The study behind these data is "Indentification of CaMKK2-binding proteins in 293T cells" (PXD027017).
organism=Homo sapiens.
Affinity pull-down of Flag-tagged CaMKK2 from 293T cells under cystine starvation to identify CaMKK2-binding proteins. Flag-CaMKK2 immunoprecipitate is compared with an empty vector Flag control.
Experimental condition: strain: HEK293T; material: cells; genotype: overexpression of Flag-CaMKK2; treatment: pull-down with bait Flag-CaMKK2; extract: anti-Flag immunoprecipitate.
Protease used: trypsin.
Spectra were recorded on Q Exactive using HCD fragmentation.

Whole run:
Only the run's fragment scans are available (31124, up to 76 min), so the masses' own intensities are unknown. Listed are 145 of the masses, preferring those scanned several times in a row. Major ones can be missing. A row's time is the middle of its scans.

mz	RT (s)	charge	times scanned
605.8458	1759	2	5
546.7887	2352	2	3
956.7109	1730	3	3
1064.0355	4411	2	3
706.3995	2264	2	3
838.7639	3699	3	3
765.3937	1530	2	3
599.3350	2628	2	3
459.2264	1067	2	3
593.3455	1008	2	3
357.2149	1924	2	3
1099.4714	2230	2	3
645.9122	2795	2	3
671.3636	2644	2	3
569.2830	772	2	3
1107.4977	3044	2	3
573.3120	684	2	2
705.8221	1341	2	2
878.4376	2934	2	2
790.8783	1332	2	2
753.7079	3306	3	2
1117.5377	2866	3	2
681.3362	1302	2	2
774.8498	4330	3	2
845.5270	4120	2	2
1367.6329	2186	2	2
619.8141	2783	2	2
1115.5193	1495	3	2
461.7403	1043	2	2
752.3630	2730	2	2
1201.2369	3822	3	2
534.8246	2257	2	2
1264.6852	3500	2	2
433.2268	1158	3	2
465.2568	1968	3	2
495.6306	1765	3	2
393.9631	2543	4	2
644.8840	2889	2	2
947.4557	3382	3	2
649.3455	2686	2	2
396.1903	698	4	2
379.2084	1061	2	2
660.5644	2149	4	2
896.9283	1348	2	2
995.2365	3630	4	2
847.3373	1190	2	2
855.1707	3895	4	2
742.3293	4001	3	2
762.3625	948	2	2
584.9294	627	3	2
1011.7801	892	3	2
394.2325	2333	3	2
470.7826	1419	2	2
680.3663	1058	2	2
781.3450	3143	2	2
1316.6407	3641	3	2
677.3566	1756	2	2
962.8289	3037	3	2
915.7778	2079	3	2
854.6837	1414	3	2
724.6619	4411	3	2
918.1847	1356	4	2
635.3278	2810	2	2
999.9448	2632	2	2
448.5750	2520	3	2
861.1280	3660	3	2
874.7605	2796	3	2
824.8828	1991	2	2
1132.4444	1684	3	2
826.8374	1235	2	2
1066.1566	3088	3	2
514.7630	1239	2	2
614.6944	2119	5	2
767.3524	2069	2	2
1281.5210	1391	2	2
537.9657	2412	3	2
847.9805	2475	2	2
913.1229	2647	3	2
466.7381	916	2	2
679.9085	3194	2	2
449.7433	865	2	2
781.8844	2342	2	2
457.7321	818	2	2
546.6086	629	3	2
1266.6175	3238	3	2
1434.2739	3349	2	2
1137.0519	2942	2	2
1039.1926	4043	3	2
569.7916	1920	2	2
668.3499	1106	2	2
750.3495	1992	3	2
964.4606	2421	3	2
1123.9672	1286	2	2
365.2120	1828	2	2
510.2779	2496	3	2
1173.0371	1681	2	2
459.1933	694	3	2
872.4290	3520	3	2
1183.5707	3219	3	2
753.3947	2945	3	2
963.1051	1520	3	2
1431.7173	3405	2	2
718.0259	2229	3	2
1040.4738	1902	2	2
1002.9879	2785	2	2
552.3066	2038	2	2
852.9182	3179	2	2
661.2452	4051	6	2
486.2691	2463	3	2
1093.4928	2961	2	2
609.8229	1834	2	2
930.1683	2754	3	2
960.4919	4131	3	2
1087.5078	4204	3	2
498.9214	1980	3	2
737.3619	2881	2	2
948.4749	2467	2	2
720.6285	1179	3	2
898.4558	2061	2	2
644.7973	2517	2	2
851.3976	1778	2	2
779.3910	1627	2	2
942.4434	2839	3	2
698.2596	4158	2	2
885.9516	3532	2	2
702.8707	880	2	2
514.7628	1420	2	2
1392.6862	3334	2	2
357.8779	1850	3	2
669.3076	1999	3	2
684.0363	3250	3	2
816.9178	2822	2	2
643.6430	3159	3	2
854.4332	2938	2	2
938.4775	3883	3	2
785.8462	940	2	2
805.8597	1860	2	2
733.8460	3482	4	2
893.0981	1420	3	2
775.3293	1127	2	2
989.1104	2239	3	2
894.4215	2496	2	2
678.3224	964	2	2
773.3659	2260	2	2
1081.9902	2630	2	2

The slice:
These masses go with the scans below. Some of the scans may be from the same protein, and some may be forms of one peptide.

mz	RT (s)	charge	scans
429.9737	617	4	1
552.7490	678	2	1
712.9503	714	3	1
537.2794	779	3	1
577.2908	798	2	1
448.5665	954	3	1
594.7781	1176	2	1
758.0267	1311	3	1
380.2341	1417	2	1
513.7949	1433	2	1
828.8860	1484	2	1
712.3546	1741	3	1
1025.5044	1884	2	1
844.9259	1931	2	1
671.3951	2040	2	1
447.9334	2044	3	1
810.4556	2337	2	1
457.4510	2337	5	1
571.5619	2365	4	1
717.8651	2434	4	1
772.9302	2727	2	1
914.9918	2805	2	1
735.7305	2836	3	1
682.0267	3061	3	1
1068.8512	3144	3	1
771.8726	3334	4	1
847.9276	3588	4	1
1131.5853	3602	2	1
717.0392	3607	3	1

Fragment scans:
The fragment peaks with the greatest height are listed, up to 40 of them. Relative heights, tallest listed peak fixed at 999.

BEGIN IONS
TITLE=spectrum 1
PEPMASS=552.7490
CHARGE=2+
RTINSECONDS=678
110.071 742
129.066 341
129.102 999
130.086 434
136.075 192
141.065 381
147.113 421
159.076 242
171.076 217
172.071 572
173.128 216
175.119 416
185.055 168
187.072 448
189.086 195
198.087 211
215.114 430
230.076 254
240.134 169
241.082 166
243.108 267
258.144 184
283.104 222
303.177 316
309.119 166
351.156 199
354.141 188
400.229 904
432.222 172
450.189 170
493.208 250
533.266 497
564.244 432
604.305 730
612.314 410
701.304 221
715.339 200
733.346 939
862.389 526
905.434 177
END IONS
Fragment matches: 175.119 = y1 +R; 303.177 = y3 +AG; 432.222 = y4 +E; 533.266 = y5 +T; 604.305 = y6 +A; 733.346 = y7 +E; 862.389 = y8 +E; 172.071 = b3 +GGG; 243.108 = b4 +A; 215.114 = y2-NH3; 715.339 = y7-H2O; 354.141 = b5-H2O
Candidates, best first: {"GGGAEEATEAGR": "secure"}
Source protein: Gamma-taxilin (TXLNG, Q9NUQ3)

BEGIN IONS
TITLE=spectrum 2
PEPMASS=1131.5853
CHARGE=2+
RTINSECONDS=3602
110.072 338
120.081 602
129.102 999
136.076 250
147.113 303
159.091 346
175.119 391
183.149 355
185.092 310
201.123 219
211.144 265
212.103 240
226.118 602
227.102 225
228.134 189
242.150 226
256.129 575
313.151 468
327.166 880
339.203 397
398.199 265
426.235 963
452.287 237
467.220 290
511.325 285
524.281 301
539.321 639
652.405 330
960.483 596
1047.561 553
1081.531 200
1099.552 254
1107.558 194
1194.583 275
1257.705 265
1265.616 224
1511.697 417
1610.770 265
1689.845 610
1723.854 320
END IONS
Fragment matches: 147.113 = y1 +K; 960.483 = y9; 1107.558 = y10 +F; 1194.583 = y11 +S; 1265.616 = y12 +A; 1511.697 = y14 +N(deam)M; 1610.770 = y15 +V; 1723.854 = y16 +L; 185.092 = b2 +SP; 313.151 = b3 +Q; 426.235 = b4 +L; 539.321 = b5 +I; 652.405 = b6 +L; 129.102 = y1-H2O; 511.325 = a5; 339.203 = PQL internal; 452.287 = PQLI internal; 120.081 = Imm-F
Candidates, best first: {"SPQLILVN(deam)MASFPEC(cam)TAAAIK": "probable"}
Source protein: Ribosome-recycling factor, mitochondrial (MRRF, Q96E11)

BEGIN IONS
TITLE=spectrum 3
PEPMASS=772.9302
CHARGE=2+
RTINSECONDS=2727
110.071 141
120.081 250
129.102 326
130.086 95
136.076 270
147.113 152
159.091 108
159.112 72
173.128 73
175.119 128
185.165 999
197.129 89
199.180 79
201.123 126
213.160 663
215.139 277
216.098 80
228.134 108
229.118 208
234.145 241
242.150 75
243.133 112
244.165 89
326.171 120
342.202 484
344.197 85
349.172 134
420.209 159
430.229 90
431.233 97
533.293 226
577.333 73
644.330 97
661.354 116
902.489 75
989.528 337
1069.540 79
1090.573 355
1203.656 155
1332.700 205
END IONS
Fragment matches: 147.113 = y1 +K; 234.145 = y2 +S; 349.172 = y3 +D; 420.209 = y4 +A; 533.293 = y5 +L; 661.354 = y6 +Q; 902.489 = y8 +QL; 989.528 = y9 +S; 1090.573 = y10 +T; 1203.656 = y11 +L; 1332.700 = y12 +E; 213.160 = b2 +IV; 342.202 = b3 +E; 129.102 = y1-H2O; 130.086 = y1-NH3; 644.330 = y6-NH3; 185.165 = a2; 197.129 = LT-H2O internal; 201.123 = VE-CO internal; 215.139 = LT internal; 216.098 = SQ internal; 229.118 = VE internal; 242.150 = QL internal; 243.133 = EL internal; 430.229 = LTSQ internal
Candidates, best first: {"IVELTSQLQLADSK": "secure"}
Source protein: Protein phosphatase 1 regulatory subunit 21 (PPP1R21, Q6ZMI0)

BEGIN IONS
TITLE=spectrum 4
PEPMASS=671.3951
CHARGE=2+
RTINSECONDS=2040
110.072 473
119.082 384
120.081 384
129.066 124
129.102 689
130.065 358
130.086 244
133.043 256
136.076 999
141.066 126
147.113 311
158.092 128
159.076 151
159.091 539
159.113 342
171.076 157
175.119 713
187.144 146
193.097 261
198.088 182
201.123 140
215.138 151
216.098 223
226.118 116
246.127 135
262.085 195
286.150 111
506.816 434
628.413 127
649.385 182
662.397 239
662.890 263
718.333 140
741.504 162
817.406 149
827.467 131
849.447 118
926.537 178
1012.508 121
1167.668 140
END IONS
Fragment matches: 175.119 = y1 +R; 628.413 = y5; 741.504 = y6 +I; 506.816 = y8^2 +RD; 215.138 = b2 +LT; 827.467 = b7; 926.537 = b8 +V; 1167.668 = b10 +LQ; 158.092 = y1-NH3; 286.150 = y2-NH3; 187.144 = a2; 662.397 = parent-H2O^2; 662.890 = parent-NH3^2
Candidates, best first: {"LTDRDIIVLQR": "secure"}
Source protein: Nitric oxide synthase-interacting protein (NOSIP, Q9Y314)

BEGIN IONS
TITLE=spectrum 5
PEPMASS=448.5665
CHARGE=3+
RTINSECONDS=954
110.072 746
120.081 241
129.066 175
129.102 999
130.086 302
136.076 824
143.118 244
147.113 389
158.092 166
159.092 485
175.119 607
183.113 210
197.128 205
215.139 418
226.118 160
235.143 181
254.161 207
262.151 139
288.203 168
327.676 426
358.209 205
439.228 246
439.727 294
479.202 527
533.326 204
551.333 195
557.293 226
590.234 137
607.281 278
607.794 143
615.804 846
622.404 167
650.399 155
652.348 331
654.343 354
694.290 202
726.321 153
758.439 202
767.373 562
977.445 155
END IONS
Fragment matches: 175.119 = y1 +R; 262.151 = y2 +S; 479.202 = y4 +GC(cam); 694.290 = y6 +SQ; 977.445 = y9 +PSV; 615.804 = y11^2 +PR; 551.333 = b5; 650.399 = b6 +V; 158.092 = y1-NH3; 590.234 = y5-NH3; 622.404 = a6
Candidates, best first: {"IPRPSVSQGC(cam)SR": "secure"}
Source protein: CLIP-associating protein 2 (CLASP2, O75122)

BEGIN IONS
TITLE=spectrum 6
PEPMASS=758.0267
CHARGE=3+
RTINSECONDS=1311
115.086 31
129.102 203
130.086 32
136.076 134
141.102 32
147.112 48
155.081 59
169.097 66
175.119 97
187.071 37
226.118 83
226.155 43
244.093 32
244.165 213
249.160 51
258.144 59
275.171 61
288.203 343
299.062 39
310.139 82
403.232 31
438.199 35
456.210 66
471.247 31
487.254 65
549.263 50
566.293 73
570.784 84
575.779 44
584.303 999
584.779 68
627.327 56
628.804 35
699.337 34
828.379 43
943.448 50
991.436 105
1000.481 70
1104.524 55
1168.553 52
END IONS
Fragment matches: 147.112 = y1 +K; 275.171 = y2 +Q; 487.254 = y4 +PD; 584.303 = y5 +P; 699.337 = y6 +D; 828.379 = y7 +E; 991.436 = y8 +Y; 1104.524 = y9 +L; 943.448 = b9; 1000.481 = b10 +G; 549.263 = b11^2 +P; 1168.553 = b12 +A; 584.779 = b12^2; 129.102 = y1-H2O; 130.086 = y1-NH3; 258.144 = y2-NH3; 566.293 = y5-H2O; 226.118 = b2-NH3; 575.779 = b12-H2O^2; 141.102 = PA-CO internal; 155.081 = GP internal; 169.097 = PA internal; 187.071 = GE internal; 244.093 = DQ internal; 310.139 = DPP internal; 438.199 = PPDQ internal; 136.076 = Imm-Y
Candidates, best first: {"KNDKEAAGEGPALYEDPPDQK": "secure"}
Source protein: DNA repair nuclease/redox regulator APEX1 (APEX1, P27695)

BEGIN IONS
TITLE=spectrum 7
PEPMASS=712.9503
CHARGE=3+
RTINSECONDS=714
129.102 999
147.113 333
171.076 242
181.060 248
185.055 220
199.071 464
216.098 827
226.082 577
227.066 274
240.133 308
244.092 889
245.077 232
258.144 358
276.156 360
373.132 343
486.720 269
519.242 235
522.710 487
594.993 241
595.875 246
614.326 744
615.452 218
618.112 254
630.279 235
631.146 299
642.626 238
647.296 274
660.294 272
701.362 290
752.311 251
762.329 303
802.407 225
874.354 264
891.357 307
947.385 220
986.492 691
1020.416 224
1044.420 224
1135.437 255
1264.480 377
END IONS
Fragment matches: 147.113 = y1 +K; 276.156 = y2 +E; 519.242 = y4 +NE; 647.296 = y5 +Q; 762.329 = y6 +D; 891.357 = y7 +E; 1020.416 = y8 +E; 1135.437 = y9 +D; 1264.480 = y10 +E; 947.385 = y15^2; 244.092 = b2 +NE; 373.132 = b3 +E; 129.102 = y1-H2O; 258.144 = y2-H2O; 630.279 = y5-NH3; 874.354 = y7-NH3; 752.311 = y12-NH3^2; 226.082 = b2-H2O; 227.066 = b2-NH3; 216.098 = a2; 245.077 = ED internal
Candidates, best first: {"NEEEDQKEDEEDQNEEK": "secure"}
Source protein: High mobility group nucleosome-binding domain-containing protein 5 (HMGN5, P82970)

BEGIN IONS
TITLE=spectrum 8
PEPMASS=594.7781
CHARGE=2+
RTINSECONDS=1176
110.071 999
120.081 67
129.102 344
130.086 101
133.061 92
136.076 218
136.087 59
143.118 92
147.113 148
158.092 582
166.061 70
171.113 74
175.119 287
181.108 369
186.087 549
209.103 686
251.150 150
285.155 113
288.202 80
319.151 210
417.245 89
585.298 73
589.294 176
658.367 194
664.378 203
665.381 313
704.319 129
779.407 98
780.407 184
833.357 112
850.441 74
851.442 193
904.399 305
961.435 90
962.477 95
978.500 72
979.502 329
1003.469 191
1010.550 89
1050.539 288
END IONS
Fragment matches: no ion series assigned
Candidates, best first: unassigned

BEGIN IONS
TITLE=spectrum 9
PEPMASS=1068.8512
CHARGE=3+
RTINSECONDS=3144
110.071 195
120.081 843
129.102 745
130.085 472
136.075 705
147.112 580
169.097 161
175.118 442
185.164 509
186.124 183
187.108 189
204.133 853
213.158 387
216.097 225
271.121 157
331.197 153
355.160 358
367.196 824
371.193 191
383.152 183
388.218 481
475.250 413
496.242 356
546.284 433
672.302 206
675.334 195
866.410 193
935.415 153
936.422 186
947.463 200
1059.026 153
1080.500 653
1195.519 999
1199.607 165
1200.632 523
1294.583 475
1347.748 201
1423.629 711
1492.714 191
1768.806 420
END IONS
Fragment matches: 147.112 = y1 +K; 331.197 = y3 +PS; 388.218 = y4 +G; 475.250 = y5 +S; 546.284 = y6 +A; 675.334 = y7 +E; 1080.500 = y11; 1195.519 = y12 +D; 1294.583 = y13 +V; 1423.629 = y14 +E; 213.158 = b2 +LV; 1347.748 = b13; 129.102 = y1-H2O; 130.085 = y1-NH3; 371.193 = y4-NH3; 947.463 = b18-NH3^2; 185.164 = a2; 169.097 = AP internal; 187.108 = VS internal; 216.097 = SQ internal; 110.071 = Imm-H; 120.081 = Imm-F
Candidates, best first: {"LVSQTGPVHAPIFTM(ox)SVEVDGNSFEASGPSK": "probable"}
Source protein: Interleukin enhancer-binding factor 3 (ILF3, Q12906)

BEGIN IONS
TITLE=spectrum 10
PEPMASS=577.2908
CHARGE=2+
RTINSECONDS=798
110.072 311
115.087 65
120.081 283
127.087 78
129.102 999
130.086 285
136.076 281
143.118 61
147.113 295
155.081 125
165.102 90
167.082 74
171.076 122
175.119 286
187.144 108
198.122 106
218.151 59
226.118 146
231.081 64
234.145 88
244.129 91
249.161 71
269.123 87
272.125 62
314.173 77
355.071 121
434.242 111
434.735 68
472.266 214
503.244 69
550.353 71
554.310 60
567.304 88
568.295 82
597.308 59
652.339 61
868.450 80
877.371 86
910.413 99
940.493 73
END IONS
Fragment matches: 147.113 = y1 +K; 567.304 = y5; 272.125 = b3 +AAE; 910.413 = b9; 129.102 = y1-H2O; 130.086 = y1-NH3; 115.087 = a2; 244.129 = a3; 568.295 = parent-H2O^2
Candidates, best first: {"AAEVESPPEPK": "probable"}
Source protein: Nuclear pore complex-interacting protein family member B2 (NPIPB2, A6NJ64)

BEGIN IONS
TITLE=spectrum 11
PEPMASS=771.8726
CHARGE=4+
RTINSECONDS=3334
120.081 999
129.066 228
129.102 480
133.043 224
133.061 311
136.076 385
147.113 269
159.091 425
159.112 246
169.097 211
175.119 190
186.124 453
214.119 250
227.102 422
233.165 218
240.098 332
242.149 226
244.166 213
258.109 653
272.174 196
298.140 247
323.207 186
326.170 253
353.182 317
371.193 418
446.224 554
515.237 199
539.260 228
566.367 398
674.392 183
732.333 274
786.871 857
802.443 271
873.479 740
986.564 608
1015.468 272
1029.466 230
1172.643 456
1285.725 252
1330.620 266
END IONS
Fragment matches: 147.113 = y1 +K; 446.224 = y4 +PSD; 786.871 = y14^2; 732.333 = b6; 1029.466 = b9 +PAE; 515.237 = b9^2; 129.102 = y1-H2O; 133.043 = a1; 298.140 = PAE internal; 353.182 = ELQ-H2O internal; 371.193 = ELQ internal; 136.076 = Imm-Y; 159.091 = Imm-W
Candidates, best first: {"C(cam)SENKLPAELQELPGLSHQYWSAPSDK": "uncertain"}
Source protein: DNA repair nuclease/redox regulator APEX1 (APEX1, P27695), if the peptide is right

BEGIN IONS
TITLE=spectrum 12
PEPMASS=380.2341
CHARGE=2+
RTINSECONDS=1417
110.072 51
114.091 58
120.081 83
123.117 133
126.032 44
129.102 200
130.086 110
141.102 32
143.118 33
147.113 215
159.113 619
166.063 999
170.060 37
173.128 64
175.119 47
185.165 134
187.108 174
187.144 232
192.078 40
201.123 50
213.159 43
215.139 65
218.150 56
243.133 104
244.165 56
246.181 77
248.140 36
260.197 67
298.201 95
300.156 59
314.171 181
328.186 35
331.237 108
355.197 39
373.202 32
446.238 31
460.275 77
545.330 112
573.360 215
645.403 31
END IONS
Fragment matches: 147.113 = y1 +K; 260.197 = y2 +L; 331.237 = y3 +A; 460.275 = y4 +E; 573.360 = y5 +I; 187.108 = b2 +SV; 129.102 = y1-H2O; 130.086 = y1-NH3; 159.113 = a2; 314.171 = IEA internal
Candidates, best first: {"SVIEALK": "secure"}
Source protein: Ribosome-recycling factor, mitochondrial (MRRF, Q96E11)

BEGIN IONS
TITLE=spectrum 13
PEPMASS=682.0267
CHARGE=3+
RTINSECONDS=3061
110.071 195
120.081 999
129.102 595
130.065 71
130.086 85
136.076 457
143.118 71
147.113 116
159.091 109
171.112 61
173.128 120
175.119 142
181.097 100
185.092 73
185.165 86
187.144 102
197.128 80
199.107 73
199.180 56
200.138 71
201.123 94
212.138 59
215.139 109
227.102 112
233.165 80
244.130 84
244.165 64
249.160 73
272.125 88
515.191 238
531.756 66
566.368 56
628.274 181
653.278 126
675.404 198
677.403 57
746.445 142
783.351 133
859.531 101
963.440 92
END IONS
Fragment matches: no ion series assigned
Candidates, best first: unidentified

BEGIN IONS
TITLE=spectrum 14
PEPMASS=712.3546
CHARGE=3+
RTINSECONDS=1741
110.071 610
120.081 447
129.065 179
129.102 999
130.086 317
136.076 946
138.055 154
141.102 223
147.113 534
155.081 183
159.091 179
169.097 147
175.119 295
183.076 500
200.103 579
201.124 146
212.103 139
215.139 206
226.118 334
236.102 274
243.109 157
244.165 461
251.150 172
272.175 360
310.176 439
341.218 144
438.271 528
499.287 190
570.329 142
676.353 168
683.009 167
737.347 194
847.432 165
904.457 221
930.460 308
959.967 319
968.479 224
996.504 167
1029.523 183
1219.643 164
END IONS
Fragment matches: 147.113 = y1 +K; 310.176 = y2 +Y; 930.460 = y8; 1029.523 = y9 +V; 676.353 = y11^2 +H(cam)K; 847.432 = y14^2 +NVE; 904.457 = y15^2 +N; 968.479 = y16^2 +Q; 200.103 = b2 +AQ; 129.102 = y1-H2O; 130.086 = y1-NH3; 959.967 = y16-NH3^2; 183.076 = b2-NH3; 243.109 = QN internal; 110.071 = Imm-H; 120.081 = Imm-F; 136.076 = Imm-Y
Candidates, best first: {"AQQNNVEH(cam)KVETFSGVYK": "outside chance", "AQQNNVEHK(cam)VETFSGVYK": "outside chance"}
Localization is not certain.
Source protein: Small ribosomal subunit protein eS7 (RPS7, P62081), if the peptide is right

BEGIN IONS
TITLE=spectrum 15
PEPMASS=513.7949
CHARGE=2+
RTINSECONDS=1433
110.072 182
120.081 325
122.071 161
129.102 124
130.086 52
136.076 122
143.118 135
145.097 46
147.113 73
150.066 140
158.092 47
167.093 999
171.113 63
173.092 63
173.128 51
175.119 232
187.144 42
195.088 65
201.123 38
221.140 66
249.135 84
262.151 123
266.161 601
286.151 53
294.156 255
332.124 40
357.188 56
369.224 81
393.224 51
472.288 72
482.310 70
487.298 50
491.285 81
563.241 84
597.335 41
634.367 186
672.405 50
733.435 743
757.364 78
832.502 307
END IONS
Fragment matches: 175.119 = y1 +R; 487.298 = y4 +IAQ; 634.367 = y5 +F; 733.435 = y6 +V; 832.502 = y7 +V; 195.088 = b1 +(cam)-H; 294.156 = b2 +V; 393.224 = b3 +V; 158.092 = y1-NH3; 286.151 = y2-NH3; 357.188 = y3-NH3; 167.093 = a1; 266.161 = a2; 110.072 = Imm-H; 120.081 = Imm-F
Candidates, best first: {"(cam)-HVVFIAQR": "uncertain", "H(cam)VVFIAQR": "outside chance"}
Localization is not certain.
Source protein: Small ribosomal subunit protein eS7 (RPS7, P62081)

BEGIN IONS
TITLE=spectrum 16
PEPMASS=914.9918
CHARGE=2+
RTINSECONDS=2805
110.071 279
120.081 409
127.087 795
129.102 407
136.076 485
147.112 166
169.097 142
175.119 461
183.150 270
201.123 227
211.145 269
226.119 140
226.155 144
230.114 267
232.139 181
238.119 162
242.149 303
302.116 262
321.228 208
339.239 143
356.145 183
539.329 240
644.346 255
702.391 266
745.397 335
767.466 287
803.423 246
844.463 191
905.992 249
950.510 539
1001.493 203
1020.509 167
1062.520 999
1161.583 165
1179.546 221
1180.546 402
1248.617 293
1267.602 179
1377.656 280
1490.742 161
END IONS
Fragment matches: 175.119 = y1 +R; 1062.520 = y9; 1161.583 = y10 +V; 1248.617 = y11 +S; 1377.656 = y12 +E; 1490.742 = y13 +L; 226.155 = b2 +KP; 339.239 = b3 +L; 767.466 = b7; 321.228 = b3-H2O; 905.992 = parent-H2O^2; 136.076 = Imm-Y
Candidates, best first: {"KPLLESVPYEEALANR": "probable"}
Source protein: Protein phosphatase 1 regulatory subunit 21 (PPP1R21, Q6ZMI0)

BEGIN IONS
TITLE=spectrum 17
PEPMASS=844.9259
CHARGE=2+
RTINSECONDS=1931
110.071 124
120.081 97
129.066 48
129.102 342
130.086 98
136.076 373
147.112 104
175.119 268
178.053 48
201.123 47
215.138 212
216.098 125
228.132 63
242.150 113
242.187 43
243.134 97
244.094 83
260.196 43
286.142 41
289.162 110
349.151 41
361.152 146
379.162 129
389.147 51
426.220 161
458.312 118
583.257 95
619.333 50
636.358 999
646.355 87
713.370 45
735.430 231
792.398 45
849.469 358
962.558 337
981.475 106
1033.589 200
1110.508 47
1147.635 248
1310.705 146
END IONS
Fragment matches: 175.119 = y1 +R; 289.162 = y2 +N; 426.220 = y3 +H; 636.358 = y5 +PL; 735.430 = y6 +V; 849.469 = y7 +N; 962.558 = y8 +L; 1033.589 = y9 +A; 1147.635 = y10 +N; 1310.705 = y11 +Y; 379.162 = b3 +YSQ; 619.333 = y5-NH3; 361.152 = b3-H2O; 216.098 = SQ internal; 228.132 = LN internal; 349.151 = YNA internal; 110.071 = Imm-H; 136.076 = Imm-Y
Candidates, best first: {"YSQYNALNVPLHNR": "secure"}
Source protein: Protein phosphatase 1 regulatory subunit 21 (PPP1R21, Q6ZMI0)

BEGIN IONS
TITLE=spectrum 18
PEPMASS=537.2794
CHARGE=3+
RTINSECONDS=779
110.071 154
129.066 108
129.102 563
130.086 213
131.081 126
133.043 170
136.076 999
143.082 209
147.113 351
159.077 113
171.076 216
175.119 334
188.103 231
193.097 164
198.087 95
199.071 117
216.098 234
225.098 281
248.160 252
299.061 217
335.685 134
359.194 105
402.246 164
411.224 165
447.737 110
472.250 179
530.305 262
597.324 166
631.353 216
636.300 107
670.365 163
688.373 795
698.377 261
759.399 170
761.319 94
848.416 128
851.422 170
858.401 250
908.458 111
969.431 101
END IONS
Fragment matches: 175.119 = y1 +R; 402.246 = y3 +NI; 530.305 = y4 +Q; 631.353 = y5 +T; 688.373 = y6 +G; 908.458 = y8 +GY; 129.102 = b2^2 +KK; 759.399 = b8; 670.365 = y6-H2O; 335.685 = y6-H2O^2; 131.081 = AS-CO internal; 143.082 = AA internal; 159.077 = AS internal; 198.087 = ASG-H2O internal; 216.098 = ASG internal; 136.076 = Imm-Y
Candidates, best first: {"KKDTAASGYGTQNIR": "secure"}
Source protein: Nitric oxide synthase-interacting protein (NOSIP, Q9Y314)

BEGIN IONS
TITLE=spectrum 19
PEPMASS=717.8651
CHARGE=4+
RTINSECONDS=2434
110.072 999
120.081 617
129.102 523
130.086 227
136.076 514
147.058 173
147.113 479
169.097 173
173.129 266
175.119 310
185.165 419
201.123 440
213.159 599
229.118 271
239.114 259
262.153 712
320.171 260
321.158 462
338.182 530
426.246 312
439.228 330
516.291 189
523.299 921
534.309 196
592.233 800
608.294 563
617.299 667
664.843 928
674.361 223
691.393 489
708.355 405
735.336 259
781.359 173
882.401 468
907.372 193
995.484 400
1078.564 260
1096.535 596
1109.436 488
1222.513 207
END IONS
Fragment matches: 175.119 = y1 +R; 426.246 = y4 +PPG; 523.299 = y5 +P; 262.153 = y5^2; 691.393 = y7 +PA; 1078.564 = b11; 674.361 = y7-NH3; 110.072 = Imm-H; 120.081 = Imm-F
Candidates, best first: {"GTPSHFLGPLAPTLGSSHC(cam)SATPAPPPGR via the M+1 peak": "uncertain"}
Source protein: E3 SUMO-protein ligase PIAS3 (PIAS3, Q9Y6X2), if the peptide is right

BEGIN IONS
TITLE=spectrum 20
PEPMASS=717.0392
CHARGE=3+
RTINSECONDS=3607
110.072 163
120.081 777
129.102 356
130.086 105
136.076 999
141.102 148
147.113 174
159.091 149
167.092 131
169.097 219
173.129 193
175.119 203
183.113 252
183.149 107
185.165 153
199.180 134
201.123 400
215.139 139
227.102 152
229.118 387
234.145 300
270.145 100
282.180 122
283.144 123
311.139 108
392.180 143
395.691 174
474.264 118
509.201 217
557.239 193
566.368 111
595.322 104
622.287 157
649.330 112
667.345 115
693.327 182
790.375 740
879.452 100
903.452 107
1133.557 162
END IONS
Fragment matches: 147.113 = y1 +K; 234.145 = y2 +S; 509.201 = y4 +C(cam)D; 622.287 = y5 +L; 693.327 = y6 +A; 790.375 = y7 +P; 395.691 = y7^2; 903.452 = y8 +L; 649.330 = y11^2 +H(cam)SL; 879.452 = y15^2; 229.118 = b2 +LD; 392.180 = b3 +Y; 1133.557 = b9; 129.102 = y1-H2O; 130.086 = y1-NH3; 201.123 = a2; 141.102 = PA-CO internal; 169.097 = PA internal; 282.180 = LPA internal; 283.144 = YF-CO internal; 311.139 = YF internal; 557.239 = PALC(cam)D internal; 110.072 = Imm-H; 120.081 = Imm-F; 136.076 = Imm-Y
Candidates, best first: {"LDYFLLSH(cam)SLLPALC(cam)DSK": "favoured"}
Source protein: DNA repair nuclease/redox regulator APEX1 (APEX1, P27695), if the peptide is right

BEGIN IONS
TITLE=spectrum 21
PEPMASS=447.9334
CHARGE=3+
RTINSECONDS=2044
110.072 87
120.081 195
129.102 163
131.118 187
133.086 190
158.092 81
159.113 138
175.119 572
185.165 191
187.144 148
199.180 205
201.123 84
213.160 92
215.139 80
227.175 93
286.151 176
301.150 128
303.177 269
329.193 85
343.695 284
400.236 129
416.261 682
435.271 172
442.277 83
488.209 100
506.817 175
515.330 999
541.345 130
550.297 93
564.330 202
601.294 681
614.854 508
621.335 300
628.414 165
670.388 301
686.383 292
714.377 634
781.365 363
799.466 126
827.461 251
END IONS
The same neutral mass as scan 4, in a different charge state and at about the same time. Recurring here: scan 4's b2, b7, y1, y5 and y8^2.
Fragment matches: 175.119 = y1 +R; 303.177 = y2 +Q; 416.261 = y3 +L; 515.330 = y4 +V; 628.414 = y5 +I; 506.817 = y8^2 +RDI; 564.330 = y9^2 +D; 614.854 = y10^2 +T; 215.139 = b2 +LT; 601.294 = b5 +DRD; 301.150 = b5^2; 714.377 = b6 +I; 827.461 = b7 +I; 158.092 = y1-NH3; 286.151 = y2-NH3; 187.144 = a2; 686.383 = a6; 799.466 = a7; 185.165 = IV-CO internal; 199.180 = II-CO internal; 213.160 = IV internal; 227.175 = II internal; 488.209 = TDRD internal
Candidates, best first: {"LTDRDIIVLQR": "secure"}
Source protein: Nitric oxide synthase-interacting protein (NOSIP, Q9Y314)

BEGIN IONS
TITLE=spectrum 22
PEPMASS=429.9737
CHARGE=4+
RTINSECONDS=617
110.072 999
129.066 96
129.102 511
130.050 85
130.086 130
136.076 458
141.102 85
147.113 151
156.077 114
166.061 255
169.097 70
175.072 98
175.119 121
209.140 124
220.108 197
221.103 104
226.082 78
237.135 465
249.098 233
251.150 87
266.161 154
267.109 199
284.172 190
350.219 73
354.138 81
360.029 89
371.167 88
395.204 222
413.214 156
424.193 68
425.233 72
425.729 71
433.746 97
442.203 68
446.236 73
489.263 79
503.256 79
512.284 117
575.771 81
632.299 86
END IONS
Fragment matches: 147.113 = y1 +K; 284.172 = y2 +H; 413.214 = y3 +E; 512.284 = y4 +V; 237.135 = b2 +VH; 350.219 = b3 +L; 425.233 = b7^2; 489.263 = b8^2 +Q; 129.102 = y1-H2O; 130.086 = y1-NH3; 266.161 = y2-H2O; 395.204 = y3-H2O; 209.140 = a2; 249.098 = EH-H2O internal; 251.150 = HL internal; 267.109 = EH internal; 371.167 = QQN internal; 442.203 = AQQN internal; 110.072 = Imm-H
Candidates, best first: {"VHLDK(cam)AQQNNVEHK": "outside chance", "VHLD(cam)KAQQNNVEHK": "outside chance"}
Localization is not certain.
Source protein: Small ribosomal subunit protein eS7 (RPS7, P62081), if the peptide is right

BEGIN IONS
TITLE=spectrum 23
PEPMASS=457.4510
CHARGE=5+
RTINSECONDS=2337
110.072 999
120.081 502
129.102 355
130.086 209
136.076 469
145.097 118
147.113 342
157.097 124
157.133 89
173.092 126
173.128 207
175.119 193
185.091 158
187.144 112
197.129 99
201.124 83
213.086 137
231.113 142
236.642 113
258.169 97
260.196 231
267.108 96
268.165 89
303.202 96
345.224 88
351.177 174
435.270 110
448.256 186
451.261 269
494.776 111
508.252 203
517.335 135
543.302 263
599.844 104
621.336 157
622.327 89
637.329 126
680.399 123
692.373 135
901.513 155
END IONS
Fragment matches: 147.113 = y1 +K; 260.196 = y2 +I; 236.642 = y4^2 +PD; 267.108 = b2 +HE; 129.102 = y1-H2O; 130.086 = y1-NH3; 110.072 = Imm-H
Candidates, best first: {"HELELPHLTSALHPVHPDIK": "probable"}
Source protein: E3 SUMO-protein ligase PIAS1 (PIAS1, O75925)

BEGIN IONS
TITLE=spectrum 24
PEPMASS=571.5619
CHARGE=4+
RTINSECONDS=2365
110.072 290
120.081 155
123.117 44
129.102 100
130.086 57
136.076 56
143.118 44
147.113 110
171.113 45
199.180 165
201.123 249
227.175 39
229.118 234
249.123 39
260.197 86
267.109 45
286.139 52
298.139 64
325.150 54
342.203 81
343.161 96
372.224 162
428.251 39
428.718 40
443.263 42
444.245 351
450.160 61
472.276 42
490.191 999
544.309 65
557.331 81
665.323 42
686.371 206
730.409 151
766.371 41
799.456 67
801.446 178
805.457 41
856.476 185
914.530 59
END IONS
Same neutral mass as scan 23, at another charge and at about the same time. The peaks in common include that scan's b2, y1 and y2.
Fragment matches: 147.113 = y1 +K; 260.197 = y2 +I; 472.276 = y4 +PD; 805.457 = y7 +PVH; 267.109 = b2 +HE; 428.718 = b7^2; 129.102 = y1-H2O; 130.086 = y1-NH3; 110.072 = Imm-H
Candidates, best first: {"HELELPHLTSALHPVHPDIK": "probable"}
Source protein: E3 SUMO-protein ligase PIAS1 (PIAS1, O75925)
Probable second peptide in the scan: DLLASVTAPQK/2 at m/z 571.82, with 229.118 = b2; 342.203 = b3; 372.224 = y3; 443.263 = y4; 544.309 = y5; 730.409 = y7; 801.446 = y8; 914.530 = y9

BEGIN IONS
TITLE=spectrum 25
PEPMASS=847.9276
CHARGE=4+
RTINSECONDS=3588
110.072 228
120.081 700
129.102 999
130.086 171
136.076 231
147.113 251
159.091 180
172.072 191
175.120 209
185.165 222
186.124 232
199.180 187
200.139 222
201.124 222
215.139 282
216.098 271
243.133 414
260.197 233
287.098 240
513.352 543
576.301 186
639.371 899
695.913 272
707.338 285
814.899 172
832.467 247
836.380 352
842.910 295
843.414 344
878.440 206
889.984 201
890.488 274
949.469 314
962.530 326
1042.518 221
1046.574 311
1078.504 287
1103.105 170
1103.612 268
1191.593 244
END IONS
Fragment matches: 147.113 = y1 +K; 260.197 = y2 +L; 576.301 = y5 +NSD; 707.338 = y6 +M; 836.380 = y7 +E; 949.469 = y8 +L; 1078.504 = y9 +E; 1191.593 = y10 +L; 814.899 = b14^2; 843.414 = b15^2 +G; 129.102 = y1-H2O; 130.086 = y1-NH3; 185.165 = a2; 120.081 = Imm-F
Candidates, best first: {"IVKPNGEK(cm)PDEFESGISQALLELEMNSDLK": "outside chance", "IVK(cm)PNGEKPDEFESGISQALLELEMNSDLK": "outside chance"}
Localization is not certain.
Source protein: Small ribosomal subunit protein eS7 (RPS7, P62081), if the peptide is right

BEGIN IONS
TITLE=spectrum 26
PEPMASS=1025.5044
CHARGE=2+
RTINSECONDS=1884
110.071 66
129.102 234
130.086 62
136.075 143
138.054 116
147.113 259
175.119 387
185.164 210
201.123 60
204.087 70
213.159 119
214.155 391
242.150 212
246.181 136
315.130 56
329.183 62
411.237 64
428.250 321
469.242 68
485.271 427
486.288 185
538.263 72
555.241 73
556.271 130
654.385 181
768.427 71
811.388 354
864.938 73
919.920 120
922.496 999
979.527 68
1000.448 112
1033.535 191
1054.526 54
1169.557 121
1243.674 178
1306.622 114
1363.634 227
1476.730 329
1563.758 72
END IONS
Fragment matches: 147.113 = y1 +K; 428.250 = y4 +PPS; 485.271 = y5 +G; 768.427 = y8 +PSV; 922.496 = y10 +PG; 1476.730 = y15; 1563.758 = y16 +S; 242.150 = b2 +(cam)-AL; 329.183 = b3 +S; 1000.448 = b10; 129.102 = y1-H2O; 130.086 = y1-NH3; 1033.535 = y11-NH3; 469.242 = b5-H2O; 556.271 = b6-H2O; 214.155 = a2; 201.123 = LS internal; 555.241 = PDDVQ internal
Candidates, best first: {"(cam)-ALSGTSPDDVQPGPSVGPPSK": "uncertain"}
Source protein: Nitric oxide synthase-interacting protein (NOSIP, Q9Y314), if the peptide is right

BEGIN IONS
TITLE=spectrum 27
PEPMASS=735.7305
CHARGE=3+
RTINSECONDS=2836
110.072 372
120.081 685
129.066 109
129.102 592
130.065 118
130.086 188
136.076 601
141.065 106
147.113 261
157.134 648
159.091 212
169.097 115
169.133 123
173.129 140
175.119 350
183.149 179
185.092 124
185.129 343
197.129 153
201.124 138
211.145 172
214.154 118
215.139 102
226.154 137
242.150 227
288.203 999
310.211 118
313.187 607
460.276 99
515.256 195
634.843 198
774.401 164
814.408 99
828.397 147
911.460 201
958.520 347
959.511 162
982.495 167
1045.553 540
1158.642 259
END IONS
Fragment matches: no ion series assigned
Candidates, best first: no reliable match

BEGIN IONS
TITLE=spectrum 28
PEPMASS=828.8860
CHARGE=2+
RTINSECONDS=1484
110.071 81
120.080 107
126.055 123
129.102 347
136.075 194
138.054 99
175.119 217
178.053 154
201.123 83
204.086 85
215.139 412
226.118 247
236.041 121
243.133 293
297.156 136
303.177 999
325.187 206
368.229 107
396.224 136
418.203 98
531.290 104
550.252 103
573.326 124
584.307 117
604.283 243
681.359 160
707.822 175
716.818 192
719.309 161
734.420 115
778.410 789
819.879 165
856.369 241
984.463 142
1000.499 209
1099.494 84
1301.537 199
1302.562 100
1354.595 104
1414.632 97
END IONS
Fragment matches: 175.119 = y1 +R; 303.177 = y2 +Q; 418.203 = y3 +D; 604.283 = y4 +W; 719.309 = y5 +D; 856.369 = y6 +H; 984.463 = y7 +K; 1099.494 = y8 +D; 550.252 = y8^2; 1301.537 = y10 +SD; 1414.632 = y11 +L; 707.822 = y11^2; 243.133 = b2 +EI; 1354.595 = b11; 215.139 = a2; 819.879 = parent-H2O^2; 201.123 = LS internal; 110.071 = Imm-H
Candidates, best first: {"EILSDDKHDWDQR": "secure"}
Source protein: CLIP-associating protein 2 (CLASP2, O75122)

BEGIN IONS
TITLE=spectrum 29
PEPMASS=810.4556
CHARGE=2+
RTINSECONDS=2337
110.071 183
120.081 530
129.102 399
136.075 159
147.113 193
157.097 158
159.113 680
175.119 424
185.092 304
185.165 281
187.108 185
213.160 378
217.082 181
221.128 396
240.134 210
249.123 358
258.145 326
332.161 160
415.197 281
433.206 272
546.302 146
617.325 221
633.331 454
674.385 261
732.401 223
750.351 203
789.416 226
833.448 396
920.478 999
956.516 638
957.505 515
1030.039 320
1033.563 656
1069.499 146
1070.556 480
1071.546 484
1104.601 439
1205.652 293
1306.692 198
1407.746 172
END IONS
Fragment matches: 175.119 = y1 +R; 546.302 = y5; 633.331 = y6 +S; 732.401 = y7 +V; 833.448 = y8 +T; 920.478 = y9 +S; 1033.563 = y10 +L; 1104.601 = y11 +A; 1205.652 = y12 +T; 1306.692 = y13 +T; 1407.746 = y14 +T; 213.160 = b2 +VL; 185.165 = a2
Candidates, best first: {"VLTTTALSTVSSGVQR": "secure"}
Source protein: CLIP-associating protein 2 (CLASP2, O75122)

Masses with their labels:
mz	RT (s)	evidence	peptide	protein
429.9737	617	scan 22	VHLDK(cam)AQQNNVEHK (only a guess)	RPS7, if the peptide is right
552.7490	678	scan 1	GGGAEEATEAGR	TXLNG
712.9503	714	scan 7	NEEEDQKEDEEDQNEEK	HMGN5
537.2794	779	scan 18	KKDTAASGYGTQNIR	NOSIP
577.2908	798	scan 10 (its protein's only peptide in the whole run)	AAEVESPPEPK	NPIPB2 (rests on one peptide)
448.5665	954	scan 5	IPRPSVSQGC(cam)SR	CLASP2
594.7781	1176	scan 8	not assigned	-
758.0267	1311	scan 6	KNDKEAAGEGPALYEDPPDQK	APEX1
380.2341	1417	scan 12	SVIEALK	MRRF
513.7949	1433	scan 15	(cam)-HVVFIAQR (site uncertain)	RPS7
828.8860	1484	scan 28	EILSDDKHDWDQR	CLASP2
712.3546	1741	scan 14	AQQNNVEH(cam)KVETFSGVYK (only a guess)	RPS7, if the peptide is right
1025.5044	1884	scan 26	(cam)-ALSGTSPDDVQPGPSVGPPSK (uncertain)	NOSIP, if the peptide is right
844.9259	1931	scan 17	YSQYNALNVPLHNR	PPP1R21
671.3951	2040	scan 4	LTDRDIIVLQR	NOSIP
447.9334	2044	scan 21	LTDRDIIVLQR	NOSIP
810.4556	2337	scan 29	VLTTTALSTVSSGVQR	CLASP2
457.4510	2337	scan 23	HELELPHLTSALHPVHPDIK	PIAS1
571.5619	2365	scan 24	HELELPHLTSALHPVHPDIK	PIAS1
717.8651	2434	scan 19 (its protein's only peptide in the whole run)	GTPSHFLGPLAPTLGSSHC(cam)SATPAPPPGR via the M+1 peak (uncertain)	PIAS3, if the peptide is right (rests on one peptide)
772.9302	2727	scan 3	IVELTSQLQLADSK	PPP1R21
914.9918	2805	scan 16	KPLLESVPYEEALANR	PPP1R21
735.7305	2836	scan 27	not assigned	-
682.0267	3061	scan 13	not assigned	-
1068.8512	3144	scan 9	LVSQTGPVHAPIFTM(ox)SVEVDGNSFEASGPSK	ILF3
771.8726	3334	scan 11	C(cam)SENKLPAELQELPGLSHQYWSAPSDK (uncertain)	APEX1, if the peptide is right
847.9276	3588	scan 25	IVKPNGEK(cm)PDEFESGISQALLELEMNSDLK (only a guess)	RPS7, if the peptide is right
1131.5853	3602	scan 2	SPQLILVN(deam)MASFPEC(cam)TAAAIK	MRRF
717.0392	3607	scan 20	LDYFLLSH(cam)SLLPALC(cam)DSK (uncertain)	APEX1, if the peptide is right

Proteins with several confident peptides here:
- Scans 2 and 12: 2 peptides of Ribosome-recycling factor, mitochondrial (MRRF, Q96E11). These scans cover residues 94-100 and 140-160 of its 262 residues.
- Scans 3, 16 and 17: 3 peptides of Protein phosphatase 1 regulatory subunit 21 (PPP1R21, Q6ZMI0). These scans cover residues 233-246, 533-548 and 675-688 of its 780 residues.
- Scans 4, 18 and 21: 2 peptides of Nitric oxide synthase-interacting protein (NOSIP, Q9Y314). These scans cover residues 20-34 and 268-278 of its 301 residues. Scan 26 may belong here too.
- Scans 5, 28 and 29: 3 peptides of CLIP-associating protein 2 (CLASP2, O75122). These scans cover residues 97-109, 467-482 and 519-530 of its 1294 residues.